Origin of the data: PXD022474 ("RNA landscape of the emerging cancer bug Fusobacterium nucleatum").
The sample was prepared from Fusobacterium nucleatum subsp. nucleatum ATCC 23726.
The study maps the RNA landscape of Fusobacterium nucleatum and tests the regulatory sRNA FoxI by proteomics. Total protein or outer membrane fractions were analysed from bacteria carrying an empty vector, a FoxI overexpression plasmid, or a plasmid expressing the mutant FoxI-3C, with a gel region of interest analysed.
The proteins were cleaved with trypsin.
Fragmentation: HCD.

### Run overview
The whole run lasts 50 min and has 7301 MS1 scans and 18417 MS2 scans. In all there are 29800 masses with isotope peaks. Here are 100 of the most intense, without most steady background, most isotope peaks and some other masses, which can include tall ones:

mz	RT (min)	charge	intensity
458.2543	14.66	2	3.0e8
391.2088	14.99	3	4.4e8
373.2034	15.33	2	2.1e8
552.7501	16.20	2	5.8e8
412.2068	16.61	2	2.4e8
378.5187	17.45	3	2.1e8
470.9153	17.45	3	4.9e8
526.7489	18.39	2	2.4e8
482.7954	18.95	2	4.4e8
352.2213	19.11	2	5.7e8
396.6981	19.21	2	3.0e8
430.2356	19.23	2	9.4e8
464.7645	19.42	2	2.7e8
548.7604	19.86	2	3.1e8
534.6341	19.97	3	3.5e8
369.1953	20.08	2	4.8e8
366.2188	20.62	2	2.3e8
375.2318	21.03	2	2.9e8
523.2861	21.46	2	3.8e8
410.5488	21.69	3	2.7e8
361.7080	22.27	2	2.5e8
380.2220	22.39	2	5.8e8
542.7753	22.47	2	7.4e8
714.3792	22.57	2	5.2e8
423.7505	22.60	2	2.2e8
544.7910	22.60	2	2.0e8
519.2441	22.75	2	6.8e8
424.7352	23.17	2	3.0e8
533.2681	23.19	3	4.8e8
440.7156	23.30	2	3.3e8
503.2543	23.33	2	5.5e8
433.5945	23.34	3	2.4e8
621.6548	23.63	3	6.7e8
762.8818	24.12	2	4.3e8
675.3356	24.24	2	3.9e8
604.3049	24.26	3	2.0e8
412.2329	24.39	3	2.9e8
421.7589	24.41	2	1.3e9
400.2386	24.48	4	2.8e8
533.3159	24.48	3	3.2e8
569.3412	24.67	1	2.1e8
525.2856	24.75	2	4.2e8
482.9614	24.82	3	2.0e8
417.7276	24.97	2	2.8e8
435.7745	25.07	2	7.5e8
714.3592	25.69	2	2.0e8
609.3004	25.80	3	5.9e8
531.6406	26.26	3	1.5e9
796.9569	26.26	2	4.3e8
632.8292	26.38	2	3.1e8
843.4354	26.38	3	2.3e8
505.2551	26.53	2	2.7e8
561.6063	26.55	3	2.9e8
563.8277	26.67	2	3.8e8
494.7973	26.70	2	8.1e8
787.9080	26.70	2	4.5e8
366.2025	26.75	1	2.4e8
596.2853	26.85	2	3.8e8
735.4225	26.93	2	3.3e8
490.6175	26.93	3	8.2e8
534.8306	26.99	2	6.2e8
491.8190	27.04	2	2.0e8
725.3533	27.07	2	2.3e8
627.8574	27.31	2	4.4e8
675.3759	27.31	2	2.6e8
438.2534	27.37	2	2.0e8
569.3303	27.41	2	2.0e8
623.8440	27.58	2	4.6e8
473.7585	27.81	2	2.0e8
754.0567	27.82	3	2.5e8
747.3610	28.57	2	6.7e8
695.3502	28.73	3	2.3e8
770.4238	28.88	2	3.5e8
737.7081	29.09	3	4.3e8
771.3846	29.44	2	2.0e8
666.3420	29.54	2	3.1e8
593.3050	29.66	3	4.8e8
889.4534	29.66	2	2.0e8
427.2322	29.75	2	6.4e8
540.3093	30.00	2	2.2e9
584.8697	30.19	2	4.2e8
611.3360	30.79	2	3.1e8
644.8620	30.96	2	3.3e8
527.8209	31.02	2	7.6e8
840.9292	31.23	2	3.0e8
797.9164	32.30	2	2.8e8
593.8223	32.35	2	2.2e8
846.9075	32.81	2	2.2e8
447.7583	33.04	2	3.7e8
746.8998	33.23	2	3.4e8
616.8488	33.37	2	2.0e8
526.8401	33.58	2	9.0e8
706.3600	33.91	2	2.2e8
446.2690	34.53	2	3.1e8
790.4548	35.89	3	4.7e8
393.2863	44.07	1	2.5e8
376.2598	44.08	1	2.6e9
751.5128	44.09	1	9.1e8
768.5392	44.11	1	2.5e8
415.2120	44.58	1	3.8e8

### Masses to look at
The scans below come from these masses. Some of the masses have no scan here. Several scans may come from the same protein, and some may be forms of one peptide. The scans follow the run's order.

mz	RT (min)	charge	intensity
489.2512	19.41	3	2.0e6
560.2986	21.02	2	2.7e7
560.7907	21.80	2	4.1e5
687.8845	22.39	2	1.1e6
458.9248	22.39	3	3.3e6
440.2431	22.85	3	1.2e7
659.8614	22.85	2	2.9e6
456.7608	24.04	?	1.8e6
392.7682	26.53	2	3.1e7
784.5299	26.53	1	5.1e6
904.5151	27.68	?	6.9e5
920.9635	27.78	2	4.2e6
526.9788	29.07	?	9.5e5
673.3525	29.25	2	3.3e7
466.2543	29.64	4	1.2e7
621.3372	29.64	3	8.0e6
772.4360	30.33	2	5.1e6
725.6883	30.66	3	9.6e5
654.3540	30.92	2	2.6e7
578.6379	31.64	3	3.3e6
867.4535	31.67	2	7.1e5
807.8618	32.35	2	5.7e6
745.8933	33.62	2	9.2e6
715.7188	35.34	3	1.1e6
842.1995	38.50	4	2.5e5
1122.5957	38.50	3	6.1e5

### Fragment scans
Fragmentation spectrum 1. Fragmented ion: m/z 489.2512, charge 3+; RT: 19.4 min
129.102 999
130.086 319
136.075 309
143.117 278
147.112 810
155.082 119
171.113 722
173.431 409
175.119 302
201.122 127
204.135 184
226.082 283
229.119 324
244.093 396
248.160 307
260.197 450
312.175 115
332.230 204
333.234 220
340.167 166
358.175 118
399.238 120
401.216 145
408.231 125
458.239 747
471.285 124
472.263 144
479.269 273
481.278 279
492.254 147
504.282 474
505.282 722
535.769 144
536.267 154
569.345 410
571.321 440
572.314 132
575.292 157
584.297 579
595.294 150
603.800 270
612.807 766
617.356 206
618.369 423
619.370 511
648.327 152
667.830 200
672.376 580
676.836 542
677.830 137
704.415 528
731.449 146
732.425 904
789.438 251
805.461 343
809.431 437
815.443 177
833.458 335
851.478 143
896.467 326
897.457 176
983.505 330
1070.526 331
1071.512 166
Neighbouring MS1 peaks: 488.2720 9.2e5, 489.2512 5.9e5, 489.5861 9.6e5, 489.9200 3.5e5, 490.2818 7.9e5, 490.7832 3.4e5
Best match: IGAGPSSSHTIGPER
Assignment confidence: high
Marked peaks: 143.117 a2 | 171.113 b2 | 175.119 y1 | 401.216 y3 | 458.239 y4 | 492.254 y9++ | 535.769 y10++ | 536.267 y10++ isotope | 571.321 y5 | 575.292 y11-H2O++ | 584.297 y11++ | 603.800 y12-H2O++ | 612.807 y12++ | 648.327 y13++ | 667.830 y14-H2O++ | 672.376 y6 | 676.836 y14++ | 809.431 y7 | 896.467 y8 | 983.505 y9 | 1070.526 y10

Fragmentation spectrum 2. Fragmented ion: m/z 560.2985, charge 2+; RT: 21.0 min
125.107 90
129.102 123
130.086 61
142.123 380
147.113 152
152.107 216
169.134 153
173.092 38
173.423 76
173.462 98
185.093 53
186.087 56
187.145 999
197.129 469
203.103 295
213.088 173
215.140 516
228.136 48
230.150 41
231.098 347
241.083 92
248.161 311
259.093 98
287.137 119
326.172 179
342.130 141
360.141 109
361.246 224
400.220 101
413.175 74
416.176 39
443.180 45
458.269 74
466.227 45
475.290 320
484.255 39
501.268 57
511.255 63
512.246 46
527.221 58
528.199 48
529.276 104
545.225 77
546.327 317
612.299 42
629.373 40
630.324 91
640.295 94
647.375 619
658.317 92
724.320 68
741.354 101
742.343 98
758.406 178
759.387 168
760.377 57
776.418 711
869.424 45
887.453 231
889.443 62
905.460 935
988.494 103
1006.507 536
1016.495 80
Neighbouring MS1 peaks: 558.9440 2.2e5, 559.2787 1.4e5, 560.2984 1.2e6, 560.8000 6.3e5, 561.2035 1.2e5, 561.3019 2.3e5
Best match: LTEETANLTK
Assignment confidence: high
Marked peaks: 129.102 y1-H2O | 130.086 y1-NH3 | 147.113 y1 | 173.092 internal TA | 186.087 internal AN | 187.145 a2 | 197.129 b2-H2O | 203.103 internal TE-CO | 213.088 internal TE-H2O | 215.140 b2 | 228.136 internal NL | 230.150 y2-H2O | 231.098 internal TE | 241.083 internal EE-H2O | 248.161 y2 | 259.093 internal EE | 287.137 internal TAN | 326.172 b3-H2O | 342.130 internal TEE-H2O | 360.141 internal TEE | 361.246 y3 | 400.220 internal TANL | 416.176 internal ETAN | 475.290 y4 | 546.327 y5 | 647.375 y6 | 758.406 y7-H2O | 759.387 y7-NH3 | 776.418 y7 | 887.453 y8-H2O | 905.460 y8 | 988.494 y9-H2O | 1006.507 y9

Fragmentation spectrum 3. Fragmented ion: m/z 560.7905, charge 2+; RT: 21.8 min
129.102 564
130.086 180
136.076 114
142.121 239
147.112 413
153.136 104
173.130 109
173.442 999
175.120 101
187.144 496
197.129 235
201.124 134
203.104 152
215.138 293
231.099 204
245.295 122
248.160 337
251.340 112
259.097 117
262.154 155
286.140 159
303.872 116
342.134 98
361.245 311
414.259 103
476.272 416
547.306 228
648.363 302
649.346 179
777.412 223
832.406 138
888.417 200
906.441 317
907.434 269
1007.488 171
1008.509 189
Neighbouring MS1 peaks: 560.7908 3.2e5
Compared with scan 2, the neutral mass is about 0.98 Da heavier. The peaks in common include that scan's b2, y1, y2 and y3. Moved by the same mass: that scan's y4 to 476.272, y5 to 547.306, y6 to 648.363, y8 to 906.441, y9 to 1007.488.
Best match: LTEETAN(+0.98)LTK
Assignment confidence: high
Marked peaks: 129.102 y1-H2O | 130.086 y1-NH3 | 147.112 y1 | 187.144 a2 | 197.129 b2-H2O | 203.104 internal TE-CO | 215.138 b2 | 231.099 internal TE | 248.160 y2 | 361.245 y3 | 476.272 y4 | 547.306 y5 | 648.363 y6 | 906.441 y8 | 1007.488 y9

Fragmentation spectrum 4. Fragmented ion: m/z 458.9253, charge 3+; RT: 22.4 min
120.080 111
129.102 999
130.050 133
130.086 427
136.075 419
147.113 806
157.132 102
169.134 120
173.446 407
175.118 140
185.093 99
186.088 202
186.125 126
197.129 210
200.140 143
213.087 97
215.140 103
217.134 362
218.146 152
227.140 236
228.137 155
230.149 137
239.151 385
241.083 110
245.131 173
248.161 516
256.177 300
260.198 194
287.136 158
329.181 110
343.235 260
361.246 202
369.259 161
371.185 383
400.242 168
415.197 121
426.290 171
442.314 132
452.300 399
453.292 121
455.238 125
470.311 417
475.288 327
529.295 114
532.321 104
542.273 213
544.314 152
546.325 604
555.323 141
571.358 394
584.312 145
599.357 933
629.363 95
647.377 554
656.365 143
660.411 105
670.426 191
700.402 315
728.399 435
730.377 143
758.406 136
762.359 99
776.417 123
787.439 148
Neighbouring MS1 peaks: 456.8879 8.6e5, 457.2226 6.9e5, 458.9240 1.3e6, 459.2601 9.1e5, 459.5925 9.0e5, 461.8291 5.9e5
Against scan 2, the neutral mass is about 255.17 Da heavier. Recurring here: that scan's y1, y2, y3, y4, y5, y6 and y7. Moved by the same mass: scan 2's b2 to 470.311 (b4 here).
Best match: VRLTEETANLTK
Assignment confidence: high
Marked peaks: 120.080 b2-NH3++ | 129.102 y1-H2O | 130.086 y1-NH3 | 147.113 y1 | 186.088 internal AN | 197.129 internal LT-H2O | 215.140 internal LT | 230.149 y2-H2O | 239.151 b2-NH3 | 248.161 y2 | 256.177 b2 | 287.136 internal TAN | 329.181 internal NLT | 343.235 y3-H2O | 361.246 y3 | 369.259 b3 | 442.314 a4 | 452.300 b4-H2O | 470.311 b4 | 475.288 y4 | 529.295 y5-NH3 | 546.325 y5 | 571.358 a5 | 599.357 b5 | 629.363 y6-H2O | 647.377 y6 | 700.402 a6 | 728.399 b6 | 758.406 y7-H2O | 776.417 y7

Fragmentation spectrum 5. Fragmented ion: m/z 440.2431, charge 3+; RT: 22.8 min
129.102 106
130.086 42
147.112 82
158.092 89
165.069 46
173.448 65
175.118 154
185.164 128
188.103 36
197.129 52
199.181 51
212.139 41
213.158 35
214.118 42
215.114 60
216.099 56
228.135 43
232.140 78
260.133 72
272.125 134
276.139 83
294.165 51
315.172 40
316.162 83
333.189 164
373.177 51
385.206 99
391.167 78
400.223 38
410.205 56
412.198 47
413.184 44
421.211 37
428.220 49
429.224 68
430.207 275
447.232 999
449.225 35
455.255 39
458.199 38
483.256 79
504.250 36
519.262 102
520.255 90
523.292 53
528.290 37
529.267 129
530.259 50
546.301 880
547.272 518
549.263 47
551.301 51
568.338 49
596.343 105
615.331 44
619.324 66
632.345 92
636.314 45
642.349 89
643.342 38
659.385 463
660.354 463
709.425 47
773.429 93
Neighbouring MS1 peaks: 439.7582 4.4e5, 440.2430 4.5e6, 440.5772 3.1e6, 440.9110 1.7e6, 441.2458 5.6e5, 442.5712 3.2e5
Best match: M(+15.99)KDGVILVNTGR
Assignment confidence: high
Marked peaks: 158.092 y1-NH3 | 175.118 y1 | 185.164 internal VI-CO | 188.103 internal NT-CO | 212.139 b2-CH4SO | 213.158 internal VI | 214.118 internal VN | 215.114 y2-NH3 | 216.099 internal NT | 232.140 y2 | 272.125 internal DGV | 276.139 b2 | 316.162 y3-NH3 | 333.189 y3 | 385.206 internal DGVI | 391.167 b3 | 400.223 internal KDGV | 429.224 y4-H2O | 430.207 y4-NH3 | 447.232 y4 | 483.256 b5-CH4SO | 528.290 y5-H2O | 529.267 y5-NH3 | 546.301 y5 | 596.343 b6-CH4SO | 642.349 y6-NH3 | 659.385 y6 | 709.425 b7-CH4SO | 773.429 b7

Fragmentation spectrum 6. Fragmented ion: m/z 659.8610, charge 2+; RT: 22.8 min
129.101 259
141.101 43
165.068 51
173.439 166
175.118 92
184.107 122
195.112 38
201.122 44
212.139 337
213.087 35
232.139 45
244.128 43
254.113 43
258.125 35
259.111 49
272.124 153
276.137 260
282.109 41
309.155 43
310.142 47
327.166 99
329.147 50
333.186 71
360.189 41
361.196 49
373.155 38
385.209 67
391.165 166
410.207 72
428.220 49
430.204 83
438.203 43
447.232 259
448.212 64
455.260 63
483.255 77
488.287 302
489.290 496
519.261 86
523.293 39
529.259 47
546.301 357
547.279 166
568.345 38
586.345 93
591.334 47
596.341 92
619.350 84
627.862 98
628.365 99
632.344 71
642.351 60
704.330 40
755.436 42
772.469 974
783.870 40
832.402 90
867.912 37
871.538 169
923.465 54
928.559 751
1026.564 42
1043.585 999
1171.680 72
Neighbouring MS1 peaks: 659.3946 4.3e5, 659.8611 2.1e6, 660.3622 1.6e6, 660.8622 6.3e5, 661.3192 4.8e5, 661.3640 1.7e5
The same neutral mass as scan 5, in a different charge state and at about the same time. Recurring here: that scan's b2, b3, y1, y2, y3, y4 and y5.
Best match: M(+15.99)KDGVILVNTGR
Assignment confidence: high
Marked peaks: 175.118 y1 | 212.139 b2-CH4SO | 232.139 y2 | 244.128 internal KD | 258.125 b2-H2O | 259.111 b2-NH3 | 272.124 internal DGV | 276.137 b2 | 327.166 b3-CH4SO | 333.186 y3 | 373.155 b3-H2O | 385.209 internal DGVI | 391.165 b3 | 430.204 y4-NH3 | 447.232 y4 | 483.255 b5-CH4SO | 546.301 y5 | 586.345 y11++ | 596.341 b6-CH4SO | 627.862 precursor-CH4SO++ | 628.365 precursor-CH4SO++ isotope | 755.436 y7-NH3 | 772.469 y7 | 871.538 y8 | 928.559 y9 | 1026.564 y10-NH3 | 1043.585 y10 | 1171.680 y11

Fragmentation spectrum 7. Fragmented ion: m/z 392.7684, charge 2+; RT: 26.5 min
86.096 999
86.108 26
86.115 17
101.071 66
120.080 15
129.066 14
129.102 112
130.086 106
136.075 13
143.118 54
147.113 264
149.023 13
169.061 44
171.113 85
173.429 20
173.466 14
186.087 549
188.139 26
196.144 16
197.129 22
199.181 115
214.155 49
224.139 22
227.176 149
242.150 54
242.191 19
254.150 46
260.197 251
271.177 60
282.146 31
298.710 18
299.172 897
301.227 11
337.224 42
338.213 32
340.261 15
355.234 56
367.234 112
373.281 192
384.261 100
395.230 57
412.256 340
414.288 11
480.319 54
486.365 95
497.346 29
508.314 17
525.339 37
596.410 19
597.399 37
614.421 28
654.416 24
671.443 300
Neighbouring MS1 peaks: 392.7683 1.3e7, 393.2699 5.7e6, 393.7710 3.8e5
Best match: IGQILIK
Assignment confidence: high
Marked peaks: 86.096 imm. L/I | 101.071 imm. Q | 129.102 y1-H2O | 130.086 y1-NH3 | 143.118 a2 | 147.113 y1 | 171.113 b2 | 186.087 internal GQ | 199.181 internal IL-CO | 214.155 internal QI-CO | 227.176 internal IL | 242.150 internal QI | 260.197 y2 | 271.177 a3 | 282.146 b3-NH3 | 299.172 b3 | 340.261 internal ILI | 355.234 internal QIL | 373.281 y3 | 384.261 a4 | 395.230 b4-NH3 | 412.256 b4 | 486.365 y4 | 497.346 a5 | 508.314 b5-NH3 | 525.339 b5 | 597.399 y5-NH3 | 614.421 y5 | 654.416 y6-NH3 | 671.443 y6

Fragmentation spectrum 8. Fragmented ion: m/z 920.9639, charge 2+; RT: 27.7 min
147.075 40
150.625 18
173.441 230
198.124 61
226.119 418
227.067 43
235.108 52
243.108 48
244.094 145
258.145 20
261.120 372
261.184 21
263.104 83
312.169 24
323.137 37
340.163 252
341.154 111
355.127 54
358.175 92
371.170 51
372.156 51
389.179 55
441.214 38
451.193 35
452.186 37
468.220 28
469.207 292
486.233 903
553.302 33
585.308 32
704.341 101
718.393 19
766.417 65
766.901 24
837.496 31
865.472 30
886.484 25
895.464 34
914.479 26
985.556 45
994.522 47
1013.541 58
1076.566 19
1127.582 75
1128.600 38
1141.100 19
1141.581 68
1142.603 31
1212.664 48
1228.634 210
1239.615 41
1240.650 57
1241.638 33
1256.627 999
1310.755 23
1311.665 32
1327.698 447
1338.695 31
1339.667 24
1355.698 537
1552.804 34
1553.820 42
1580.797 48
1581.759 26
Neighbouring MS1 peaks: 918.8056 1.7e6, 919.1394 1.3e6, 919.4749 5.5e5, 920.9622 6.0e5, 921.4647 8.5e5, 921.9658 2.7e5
Best match: DFVEGRPLVNEVPQNQ
Assignment confidence: high
Marked peaks: 147.075 y1 | 198.124 internal PQ-CO | 226.119 internal PQ | 235.108 a2 | 243.108 y2-H2O | 244.094 y2-NH3 | 261.120 y2 | 263.104 b2 | 340.163 internal PQN | 371.170 y3-H2O | 372.156 y3-NH3 | 389.179 y3 | 468.220 y4-H2O | 469.207 y4-NH3 | 486.233 y4 | 553.302 internal PLVNE | 585.308 y5 | 704.341 b6 | 886.484 a8 | 914.479 b8 | 1013.541 b9 | 1127.582 b10 | 1228.634 a11 | 1239.615 b11-NH3 | 1256.627 b11 | 1327.698 a12 | 1338.695 b12-NH3 | 1355.698 b12 | 1580.797 b14

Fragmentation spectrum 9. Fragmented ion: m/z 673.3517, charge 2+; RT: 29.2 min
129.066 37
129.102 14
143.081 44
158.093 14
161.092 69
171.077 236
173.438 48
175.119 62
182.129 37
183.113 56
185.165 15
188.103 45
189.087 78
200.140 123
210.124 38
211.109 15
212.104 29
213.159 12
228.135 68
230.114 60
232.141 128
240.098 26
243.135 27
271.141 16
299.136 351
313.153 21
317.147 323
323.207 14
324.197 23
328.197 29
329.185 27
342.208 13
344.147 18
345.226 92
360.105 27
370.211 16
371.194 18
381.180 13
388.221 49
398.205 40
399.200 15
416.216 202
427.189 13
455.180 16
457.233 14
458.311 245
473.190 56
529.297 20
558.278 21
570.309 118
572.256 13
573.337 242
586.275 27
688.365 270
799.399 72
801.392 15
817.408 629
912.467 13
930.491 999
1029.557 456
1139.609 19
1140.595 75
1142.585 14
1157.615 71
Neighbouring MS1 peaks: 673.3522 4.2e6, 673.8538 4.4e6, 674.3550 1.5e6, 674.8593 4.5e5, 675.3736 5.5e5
Best match: STQVIEDDILGR
Assignment confidence: high
Marked peaks: 158.093 y1-NH3 | 161.092 a2 | 171.077 b2-H2O | 175.119 y1 | 185.165 internal VI-CO | 189.087 b2 | 200.140 internal QV-CO | 212.104 internal TQ-H2O | 213.159 internal VI | 228.135 internal QV | 230.114 internal TQ | 232.141 y2 | 243.135 internal IE | 299.136 b3-H2O | 317.147 b3 | 328.197 y3-NH3 | 329.185 internal TQV | 344.147 internal DDI | 345.226 y3 | 360.105 internal EDD | 388.221 a4 | 398.205 b4-H2O | 416.216 b4 | 457.233 y8-NH3++ | 458.311 y4 | 473.190 internal IEDD | 529.297 b5 | 570.309 y10-H2O++ | 573.337 y5 | 688.365 y6 | 799.399 y7-H2O | 817.408 y7 | 930.491 y8 | 1029.557 y9 | 1139.609 y10-H2O | 1140.595 y10-NH3 | 1157.615 y10

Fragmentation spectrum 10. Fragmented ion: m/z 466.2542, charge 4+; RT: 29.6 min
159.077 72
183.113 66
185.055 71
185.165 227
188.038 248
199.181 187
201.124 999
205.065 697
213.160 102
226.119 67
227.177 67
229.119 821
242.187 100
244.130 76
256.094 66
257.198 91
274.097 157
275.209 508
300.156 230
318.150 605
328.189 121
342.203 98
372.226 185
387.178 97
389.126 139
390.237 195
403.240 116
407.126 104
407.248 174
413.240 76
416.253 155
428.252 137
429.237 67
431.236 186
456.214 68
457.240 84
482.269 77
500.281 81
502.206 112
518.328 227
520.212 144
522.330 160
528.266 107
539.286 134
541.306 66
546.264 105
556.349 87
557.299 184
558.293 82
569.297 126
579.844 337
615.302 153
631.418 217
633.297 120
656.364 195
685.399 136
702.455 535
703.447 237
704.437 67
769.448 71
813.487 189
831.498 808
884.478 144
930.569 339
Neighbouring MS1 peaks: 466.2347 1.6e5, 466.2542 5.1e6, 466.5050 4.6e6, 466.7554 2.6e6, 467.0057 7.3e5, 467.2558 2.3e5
Best match: GM(+15.99)LIDSADLVEALKDKK
Assignment confidence: high
Marked peaks: 159.077 internal SA | 185.165 internal LV-CO | 199.181 internal LI-CO | 201.124 internal ID-CO | 205.065 b2 | 213.160 internal LV | 227.177 internal LI | 229.119 internal ID | 242.187 internal LK | 244.130 internal KD | 257.198 y2-H2O | 275.209 y2 | 300.156 internal ADL | 318.150 b3 | 328.189 internal DLV | 342.203 internal LID | 372.226 y3-H2O | 390.237 y3 | 403.240 a4 | 407.248 y7-H2O++ | 413.240 internal LVEA | 416.253 y7++ | 428.252 internal ALKD | 429.237 internal LIDS | 431.236 b4 | 518.328 y4 | 522.330 y9++ | 546.264 b5 | 569.297 b6-CH4SO | 579.844 y10++ | 631.418 y5 | 633.297 b6 | 702.455 y6 | 813.487 y7-H2O | 831.498 y7 | 930.569 y8

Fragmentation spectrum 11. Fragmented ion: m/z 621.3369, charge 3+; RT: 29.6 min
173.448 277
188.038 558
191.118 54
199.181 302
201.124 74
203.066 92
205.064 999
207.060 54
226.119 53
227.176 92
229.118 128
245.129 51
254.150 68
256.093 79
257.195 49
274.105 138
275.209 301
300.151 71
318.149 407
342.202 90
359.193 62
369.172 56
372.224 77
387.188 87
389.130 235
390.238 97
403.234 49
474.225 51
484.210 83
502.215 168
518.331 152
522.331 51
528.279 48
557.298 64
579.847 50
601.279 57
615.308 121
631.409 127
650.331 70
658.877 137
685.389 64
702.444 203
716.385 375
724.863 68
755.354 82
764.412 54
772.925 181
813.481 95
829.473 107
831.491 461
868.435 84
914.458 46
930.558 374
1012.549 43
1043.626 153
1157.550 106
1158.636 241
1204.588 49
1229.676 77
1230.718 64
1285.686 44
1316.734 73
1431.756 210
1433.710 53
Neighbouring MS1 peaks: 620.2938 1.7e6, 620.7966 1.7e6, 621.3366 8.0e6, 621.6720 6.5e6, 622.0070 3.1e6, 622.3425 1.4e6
The same neutral mass as scan 10, at another charge and at about the same time. The peaks in common include that scan's y3, y4, y5, y6, y7, y8, y9++ and y10++.
Best match: GM(+15.99)LIDSADLVEALKDKK
Assignment confidence: high
Marked peaks: 199.181 internal LI-CO | 201.124 internal ID-CO | 203.066 internal DS | 205.064 b2 | 227.176 internal LI | 229.118 internal ID | 254.150 b3-CH4SO | 256.093 internal DSA-H2O | 257.195 y2-H2O | 274.105 internal DSA | 275.209 y2 | 318.149 b3 | 342.202 internal LID | 372.224 y3-H2O | 387.188 internal IDSA | 389.130 internal DSAD | 390.238 y3 | 518.331 y4 | 522.331 y9++ | 579.847 y10++ | 631.409 y5 | 658.877 y12++ | 702.444 y6 | 716.385 y13++ | 755.354 b8-CH4SO | 764.412 y14-NH3++ | 772.925 y14++ | 813.481 y7-H2O | 829.473 y15++ | 831.491 y7 | 868.435 b9-CH4SO | 930.558 y8 | 1043.626 y9 | 1316.734 y12 | 1431.756 y13

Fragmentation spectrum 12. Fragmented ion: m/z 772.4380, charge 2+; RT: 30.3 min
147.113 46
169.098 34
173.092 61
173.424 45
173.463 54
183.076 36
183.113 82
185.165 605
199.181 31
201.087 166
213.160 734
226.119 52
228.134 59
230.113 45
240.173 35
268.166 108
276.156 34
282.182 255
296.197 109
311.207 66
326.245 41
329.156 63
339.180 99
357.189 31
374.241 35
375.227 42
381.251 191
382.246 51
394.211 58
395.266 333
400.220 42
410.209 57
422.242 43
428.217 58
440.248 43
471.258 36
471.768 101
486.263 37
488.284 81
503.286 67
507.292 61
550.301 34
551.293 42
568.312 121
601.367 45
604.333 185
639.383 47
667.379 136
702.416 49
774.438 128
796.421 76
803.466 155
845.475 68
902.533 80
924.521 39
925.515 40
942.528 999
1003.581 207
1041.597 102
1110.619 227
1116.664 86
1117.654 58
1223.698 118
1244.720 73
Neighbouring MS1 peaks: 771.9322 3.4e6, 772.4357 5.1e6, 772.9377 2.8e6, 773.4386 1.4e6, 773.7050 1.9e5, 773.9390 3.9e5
Best match: EAVGAITVTTLNNIK
Assignment confidence: high
Marked peaks: 147.113 y1 | 173.092 a2 | 183.076 b2-H2O | 201.087 b2 | 374.241 y3 | 400.220 a5 | 410.209 b5-H2O | 428.217 b5 | 471.258 y4-NH3 | 488.284 y4 | 601.367 y5 | 702.416 y6 | 803.466 y7 | 902.533 y8 | 1003.581 y9 | 1116.664 y10 | 1244.720 y12

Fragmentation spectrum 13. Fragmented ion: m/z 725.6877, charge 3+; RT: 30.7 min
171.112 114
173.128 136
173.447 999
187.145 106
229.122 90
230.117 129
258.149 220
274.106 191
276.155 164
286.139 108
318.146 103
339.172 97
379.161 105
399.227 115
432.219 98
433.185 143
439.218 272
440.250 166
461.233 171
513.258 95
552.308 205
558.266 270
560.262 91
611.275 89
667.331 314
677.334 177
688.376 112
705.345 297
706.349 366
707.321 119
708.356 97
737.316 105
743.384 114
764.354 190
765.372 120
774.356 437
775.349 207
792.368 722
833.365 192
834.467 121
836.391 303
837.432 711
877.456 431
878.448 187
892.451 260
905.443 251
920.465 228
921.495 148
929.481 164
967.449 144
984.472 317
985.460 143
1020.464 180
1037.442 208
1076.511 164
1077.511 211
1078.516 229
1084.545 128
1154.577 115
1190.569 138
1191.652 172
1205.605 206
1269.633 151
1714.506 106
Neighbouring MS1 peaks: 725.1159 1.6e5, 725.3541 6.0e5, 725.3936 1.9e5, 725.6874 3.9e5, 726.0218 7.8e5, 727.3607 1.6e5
Best match: TREGNFSIN(+0.98)GLM(+15.99)GIDLYEK with an M+1 precursor
Assignment confidence: fairly high
Marked peaks: 258.149 y2-H2O | 276.155 y2 | 286.139 internal IN(+0.98)G | 318.146 internal GLM(+15.99) | 399.227 internal IN(+0.98)GL | 439.218 y3 | 552.308 y4 | 558.266 b5 | 667.331 y5 | 677.334 a6 | 705.345 b6 | 706.349 b6 isotope | 774.356 b7-H2O | 775.349 b7-NH3 | 792.368 b7 | 837.432 y7 | 877.456 a8 | 905.443 b8 | 967.449 y8-NH3 | 984.472 y8 | 1020.464 b9 | 1077.511 b10 | 1078.516 b10 isotope | 1154.577 y10 | 1190.569 b11 | 1205.605 y11-CH4SO

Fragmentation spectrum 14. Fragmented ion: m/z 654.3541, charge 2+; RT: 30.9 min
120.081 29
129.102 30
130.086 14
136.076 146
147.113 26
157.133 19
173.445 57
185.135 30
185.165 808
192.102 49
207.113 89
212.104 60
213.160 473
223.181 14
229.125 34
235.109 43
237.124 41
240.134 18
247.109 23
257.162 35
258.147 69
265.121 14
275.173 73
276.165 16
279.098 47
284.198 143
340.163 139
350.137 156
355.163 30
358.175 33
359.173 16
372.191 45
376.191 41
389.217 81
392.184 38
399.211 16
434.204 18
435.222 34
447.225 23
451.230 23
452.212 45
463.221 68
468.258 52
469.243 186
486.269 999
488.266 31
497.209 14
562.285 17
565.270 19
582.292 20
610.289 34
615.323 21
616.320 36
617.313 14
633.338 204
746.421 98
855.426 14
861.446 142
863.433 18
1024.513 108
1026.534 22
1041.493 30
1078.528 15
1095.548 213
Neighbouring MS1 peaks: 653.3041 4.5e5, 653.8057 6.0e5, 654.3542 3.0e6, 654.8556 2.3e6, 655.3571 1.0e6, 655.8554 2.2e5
Best match: VIAYDLFPNQK
Assignment confidence: high
Marked peaks: 120.081 imm. F | 129.102 y1-H2O | 130.086 y1-NH3 | 136.076 imm. Y | 147.113 y1 | 185.165 a2 | 207.113 internal AY-CO | 212.104 internal PN | 213.160 b2 | 235.109 internal AY | 257.162 y2-H2O | 258.147 y2-NH3 | 275.173 y2 | 279.098 internal YD | 284.198 b3 | 340.163 internal PNQ | 350.137 internal AYD | 359.173 internal FPN | 372.191 y3-NH3 | 389.217 y3 | 392.184 internal YDL | 463.221 internal IAYD | 468.258 y4-H2O | 469.243 y4-NH3 | 486.269 y4 | 562.285 b5 | 633.338 y5 | 746.421 y6 | 861.446 y7 | 1024.513 y8 | 1078.528 y9-NH3 | 1095.548 y9

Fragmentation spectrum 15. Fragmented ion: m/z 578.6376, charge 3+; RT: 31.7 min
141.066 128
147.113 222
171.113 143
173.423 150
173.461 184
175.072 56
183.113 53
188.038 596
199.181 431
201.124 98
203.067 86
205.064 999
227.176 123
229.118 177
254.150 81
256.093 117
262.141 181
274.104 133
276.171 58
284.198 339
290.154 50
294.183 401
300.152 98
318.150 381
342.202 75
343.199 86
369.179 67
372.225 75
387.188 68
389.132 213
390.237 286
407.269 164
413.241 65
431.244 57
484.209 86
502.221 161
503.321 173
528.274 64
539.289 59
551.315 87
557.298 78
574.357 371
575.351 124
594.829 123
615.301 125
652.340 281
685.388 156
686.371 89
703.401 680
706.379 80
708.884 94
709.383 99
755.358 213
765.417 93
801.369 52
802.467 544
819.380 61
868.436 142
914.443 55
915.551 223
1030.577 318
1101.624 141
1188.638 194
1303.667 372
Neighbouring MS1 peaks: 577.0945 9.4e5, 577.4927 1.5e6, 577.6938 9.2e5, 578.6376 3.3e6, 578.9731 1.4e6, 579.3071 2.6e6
Relative to scan 10, the neutral mass is about 128.10 Da lighter. Recurring here: that scan's b2 and b3. Shifted by that mass: scan 10's y2 to 147.113 (y1 here), y3 to 262.141 (y2 here), y4 to 390.237 (y3 here), y5 to 503.321 (y4 here), y6 to 574.357 (y5 here).
Best match: GM(+15.99)LIDSADLVEALKDK
Assignment confidence: high
Marked peaks: 141.066 b2-CH4SO | 147.113 y1 | 175.072 internal DS-CO | 199.181 internal LI-CO | 201.124 internal ID-CO | 203.067 internal DS | 205.064 b2 | 227.176 internal LI | 229.118 internal ID | 254.150 b3-CH4SO | 256.093 internal DSA-H2O | 262.141 y2 | 274.104 internal DSA | 290.154 a3 | 318.150 b3 | 342.202 internal LID | 343.199 y6-H2O++ | 372.225 y3-H2O | 387.188 internal IDSA | 389.132 internal DSAD | 390.237 y3 | 413.241 internal LVEA | 503.321 y4 | 551.315 y10++ | 574.357 y5 | 594.829 y11++ | 652.340 y12++ | 685.388 y6-H2O | 686.371 y6-NH3 | 703.401 y6 | 708.884 y13++ | 709.383 y13++ isotope | 755.358 b8-CH4SO | 765.417 y14++ | 802.467 y7 | 914.443 b9-H2O | 915.551 y8 | 1030.577 y9 | 1101.624 y10 | 1188.638 y11 | 1303.667 y12

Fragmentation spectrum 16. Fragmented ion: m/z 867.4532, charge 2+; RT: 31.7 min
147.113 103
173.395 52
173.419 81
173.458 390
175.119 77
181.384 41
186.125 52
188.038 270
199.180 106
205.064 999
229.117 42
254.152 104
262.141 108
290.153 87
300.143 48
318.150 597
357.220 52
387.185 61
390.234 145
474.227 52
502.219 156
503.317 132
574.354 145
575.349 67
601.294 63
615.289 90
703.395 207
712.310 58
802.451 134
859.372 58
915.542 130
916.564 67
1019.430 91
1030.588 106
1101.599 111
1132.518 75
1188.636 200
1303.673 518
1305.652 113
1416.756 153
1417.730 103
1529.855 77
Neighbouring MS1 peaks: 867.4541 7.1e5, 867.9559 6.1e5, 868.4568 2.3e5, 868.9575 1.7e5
The same neutral mass as scan 15, at another charge and at about the same time. Recurring here: scan 15's y5, y6, y7, y8, y9, y10, y11 and y12.
Best match: GM(+15.99)LIDSADLVEALKDK
Assignment confidence: high
Marked peaks: 147.113 y1 | 205.064 b2 | 229.117 internal ID | 254.152 b3-CH4SO | 262.141 y2 | 290.153 a3 | 300.143 b3-H2O | 318.150 b3 | 387.185 internal IDSA | 390.234 y3 | 503.317 y4 | 574.354 y5 | 615.289 b6-H2O | 703.395 y6 | 802.451 y7 | 915.542 y8 | 1030.588 y9 | 1101.599 y10 | 1188.636 y11 | 1303.673 y12 | 1416.756 y13 | 1529.855 y14

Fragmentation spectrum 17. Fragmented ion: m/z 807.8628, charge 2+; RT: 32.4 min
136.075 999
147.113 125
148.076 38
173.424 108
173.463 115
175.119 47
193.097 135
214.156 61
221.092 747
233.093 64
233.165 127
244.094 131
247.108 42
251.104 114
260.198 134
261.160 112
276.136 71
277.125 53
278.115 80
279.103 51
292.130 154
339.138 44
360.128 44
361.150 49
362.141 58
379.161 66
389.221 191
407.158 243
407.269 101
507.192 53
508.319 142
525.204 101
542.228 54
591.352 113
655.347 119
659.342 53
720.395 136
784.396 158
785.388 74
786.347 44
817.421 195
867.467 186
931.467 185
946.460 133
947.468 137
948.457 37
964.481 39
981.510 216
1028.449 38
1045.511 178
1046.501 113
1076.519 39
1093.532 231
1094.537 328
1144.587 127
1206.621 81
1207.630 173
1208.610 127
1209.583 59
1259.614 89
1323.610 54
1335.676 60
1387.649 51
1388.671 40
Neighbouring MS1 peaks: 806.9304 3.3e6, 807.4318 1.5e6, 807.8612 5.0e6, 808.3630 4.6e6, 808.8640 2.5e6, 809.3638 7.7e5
Best match: YGADYNFEM(+15.99)TFLK
Assignment confidence: high
Marked peaks: 136.075 imm. Y | 147.113 y1 | 193.097 a2 | 221.092 b2 | 233.165 internal FL-CO | 244.094 internal GAD | 260.198 y2 | 261.160 internal FL | 278.115 internal YN | 292.130 b3 | 379.161 a4 | 407.158 b4 | 407.269 y3 | 508.319 y4 | 525.204 internal FEM(+15.99)T | 591.352 y5-CH4SO | 655.347 y5 | 720.395 y6-CH4SO | 784.396 y6 | 867.467 y7-CH4SO | 931.467 y7 | 981.510 y8-CH4SO | 1045.511 y8 | 1323.610 y10

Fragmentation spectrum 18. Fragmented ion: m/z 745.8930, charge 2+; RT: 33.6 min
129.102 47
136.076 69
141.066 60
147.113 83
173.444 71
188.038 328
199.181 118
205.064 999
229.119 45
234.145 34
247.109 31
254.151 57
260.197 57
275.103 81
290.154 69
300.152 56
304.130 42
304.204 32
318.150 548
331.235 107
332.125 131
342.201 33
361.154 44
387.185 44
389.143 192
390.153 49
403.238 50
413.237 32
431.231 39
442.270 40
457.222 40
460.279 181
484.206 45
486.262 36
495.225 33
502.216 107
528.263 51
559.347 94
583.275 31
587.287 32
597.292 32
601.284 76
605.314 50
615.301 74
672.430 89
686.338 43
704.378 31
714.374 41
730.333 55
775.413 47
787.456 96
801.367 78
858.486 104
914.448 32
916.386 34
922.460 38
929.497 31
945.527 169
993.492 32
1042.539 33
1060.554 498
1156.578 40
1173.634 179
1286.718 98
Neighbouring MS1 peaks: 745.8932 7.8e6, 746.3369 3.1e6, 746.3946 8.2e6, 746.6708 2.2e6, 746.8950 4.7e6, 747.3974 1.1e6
Relative to scan 15, the neutral mass is about 243.12 Da lighter. Shared peaks include scan 15's b2, b3 and y1. Moved by the same mass: scan 15's y4 to 260.197 (y2 here), y5 to 331.235 (y3 here), y6 to 460.279 (y4 here), y7 to 559.347 (y5 here), y8 to 672.430 (y6 here).
Best match: GM(+15.99)LIDSADLVEALK
Assignment confidence: high
Marked peaks: 129.102 y1-H2O | 141.066 b2-CH4SO | 147.113 y1 | 205.064 b2 | 229.119 internal ID | 254.151 b3-CH4SO | 260.197 y2 | 290.154 a3 | 318.150 b3 | 331.235 y3 | 342.201 internal LID | 387.185 internal IDSA | 403.238 a4 | 413.237 internal LVEA | 431.231 b4 | 442.270 y4-H2O | 460.279 y4 | 559.347 y5 | 672.430 y6 | 787.456 y7 | 858.486 y8 | 945.527 y9 | 1042.539 y10-H2O | 1060.554 y10 | 1173.634 y11 | 1286.718 y12

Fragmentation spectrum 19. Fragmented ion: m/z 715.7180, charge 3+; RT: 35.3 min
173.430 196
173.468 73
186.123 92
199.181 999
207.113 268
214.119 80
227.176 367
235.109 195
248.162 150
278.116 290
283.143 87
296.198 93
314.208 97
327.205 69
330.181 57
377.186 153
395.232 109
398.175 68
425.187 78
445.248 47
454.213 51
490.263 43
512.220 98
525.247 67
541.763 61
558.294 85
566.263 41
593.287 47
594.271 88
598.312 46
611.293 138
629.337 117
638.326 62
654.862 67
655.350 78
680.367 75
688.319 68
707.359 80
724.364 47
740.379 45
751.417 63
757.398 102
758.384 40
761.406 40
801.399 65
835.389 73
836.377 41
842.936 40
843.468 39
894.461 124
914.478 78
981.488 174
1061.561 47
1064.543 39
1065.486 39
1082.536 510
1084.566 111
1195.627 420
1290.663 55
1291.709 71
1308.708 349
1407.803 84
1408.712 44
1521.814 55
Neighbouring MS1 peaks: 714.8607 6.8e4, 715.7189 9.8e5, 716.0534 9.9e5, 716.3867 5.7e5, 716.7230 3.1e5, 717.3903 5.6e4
Best match: LLSFYNVLITSHQAYFTK
Assignment confidence: high
Marked peaks: 186.123 internal NV-CO | 199.181 a2 | 207.113 internal SF-CO | 214.119 internal NV | 227.176 b2 | 235.109 internal SF | 248.162 y2 | 278.116 internal YN | 296.198 b3-H2O | 314.208 b3 | 327.205 internal NVL | 377.186 internal YNV | 395.232 y3 | 398.175 internal SFY | 425.187 internal FYN | 512.220 internal SFYN | 541.763 y9++ | 558.294 y4 | 598.312 y10++ | 629.337 y5 | 654.862 y11++ | 740.379 y6-NH3 | 757.398 y6 | 761.406 y13++ | 842.936 y14++ | 894.461 y7 | 981.488 y8 | 1064.543 y9-H2O | 1065.486 y9-NH3 | 1082.536 y9 | 1195.627 y10 | 1290.663 y11-H2O | 1308.708 y11 | 1521.814 y13

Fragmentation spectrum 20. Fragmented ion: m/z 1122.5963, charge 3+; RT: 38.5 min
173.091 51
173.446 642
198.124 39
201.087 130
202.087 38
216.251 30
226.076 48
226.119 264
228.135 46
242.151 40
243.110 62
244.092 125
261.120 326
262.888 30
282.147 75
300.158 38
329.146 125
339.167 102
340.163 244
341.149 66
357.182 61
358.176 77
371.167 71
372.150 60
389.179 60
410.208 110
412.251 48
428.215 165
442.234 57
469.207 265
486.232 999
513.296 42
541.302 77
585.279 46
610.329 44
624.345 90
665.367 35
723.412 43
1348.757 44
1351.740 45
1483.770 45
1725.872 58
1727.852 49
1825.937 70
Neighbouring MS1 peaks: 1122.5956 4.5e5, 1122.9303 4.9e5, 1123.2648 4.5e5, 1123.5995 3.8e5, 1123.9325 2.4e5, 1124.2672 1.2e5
Compared with scan 8, this peptide measures about 1524.85 Da heavier. Recurring here: scan 8's y2, y3 and y4.
Best match: EAVGAITVTTLNNIKDFVEGRPLVNEVPQNQ
Assignment confidence: fairly high
Marked peaks: 173.091 a2 | 198.124 internal PQ-CO | 201.087 b2 | 226.119 internal PQ | 228.135 internal LN | 242.151 internal GAI | 243.110 y2-H2O | 244.092 y2-NH3 | 261.120 y2 | 282.147 b3-H2O | 300.158 b3 | 339.167 b4-H2O | 340.163 internal PQN | 357.182 b4 | 371.167 y3-H2O | 372.150 y3-NH3 | 389.179 y3 | 410.208 b5-H2O | 428.215 b5 | 442.234 internal VNEV | 469.207 y4-NH3 | 486.232 y4 | 541.302 b6 | 624.345 b7-H2O | 723.412 b8-H2O | 1725.872 y15

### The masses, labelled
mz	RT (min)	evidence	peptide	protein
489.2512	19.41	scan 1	IGAGPSSSHTIGPER	sdaA
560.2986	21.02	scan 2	LTEETANLTK	pdxB
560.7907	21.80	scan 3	LTEETAN(+0.98)LTK	pdxB
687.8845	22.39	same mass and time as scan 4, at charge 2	VRLTEETANLTK	pdxB
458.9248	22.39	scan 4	VRLTEETANLTK	pdxB
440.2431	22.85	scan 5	M(+15.99)KDGVILVNTGR	pdxB
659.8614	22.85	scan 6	M(+15.99)KDGVILVNTGR	pdxB
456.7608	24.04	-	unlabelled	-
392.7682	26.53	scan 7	IGQILIK	pdxB
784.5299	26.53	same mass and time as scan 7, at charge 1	IGQILIK	pdxB
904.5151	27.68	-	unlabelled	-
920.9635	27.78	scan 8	DFVEGRPLVNEVPQNQ	pdxB
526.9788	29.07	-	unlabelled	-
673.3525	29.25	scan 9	STQVIEDDILGR	pdxB
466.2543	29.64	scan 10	GM(+15.99)LIDSADLVEALKDKK	pdxB
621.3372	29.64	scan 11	GM(+15.99)LIDSADLVEALKDKK	pdxB
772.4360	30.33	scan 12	EAVGAITVTTLNNIK	pdxB
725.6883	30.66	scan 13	TREGNFSIN(+0.98)GLM(+15.99)GIDLYEK with an M+1 precursor	pdxB
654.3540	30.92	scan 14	VIAYDLFPNQK	pdxB
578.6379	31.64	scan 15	GM(+15.99)LIDSADLVEALKDK	pdxB
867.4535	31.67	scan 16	GM(+15.99)LIDSADLVEALKDK	pdxB
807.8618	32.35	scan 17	YGADYNFEM(+15.99)TFLK	pdxB
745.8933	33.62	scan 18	GM(+15.99)LIDSADLVEALK	pdxB
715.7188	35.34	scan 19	LLSFYNVLITSHQAYFTK	pdxB
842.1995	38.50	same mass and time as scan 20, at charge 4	EAVGAITVTTLNNIKDFVEGRPLVNEVPQNQ	pdxB
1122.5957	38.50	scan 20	EAVGAITVTTLNNIKDFVEGRPLVNEVPQNQ	pdxB

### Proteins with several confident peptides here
- Scans 2, 3, 4, 5, 6, 7, 8, 9, 10, 11, 12, 13, 14, 15, 16, 17, 18, 19 and 20: 15 peptides of 4-phosphoerythronate dehydrogenase (pdxB, D5REA7). These scans cover residues 22-46, 129-147, 157-163, 172-182, 226-254 and 275-335 of its 335 residues.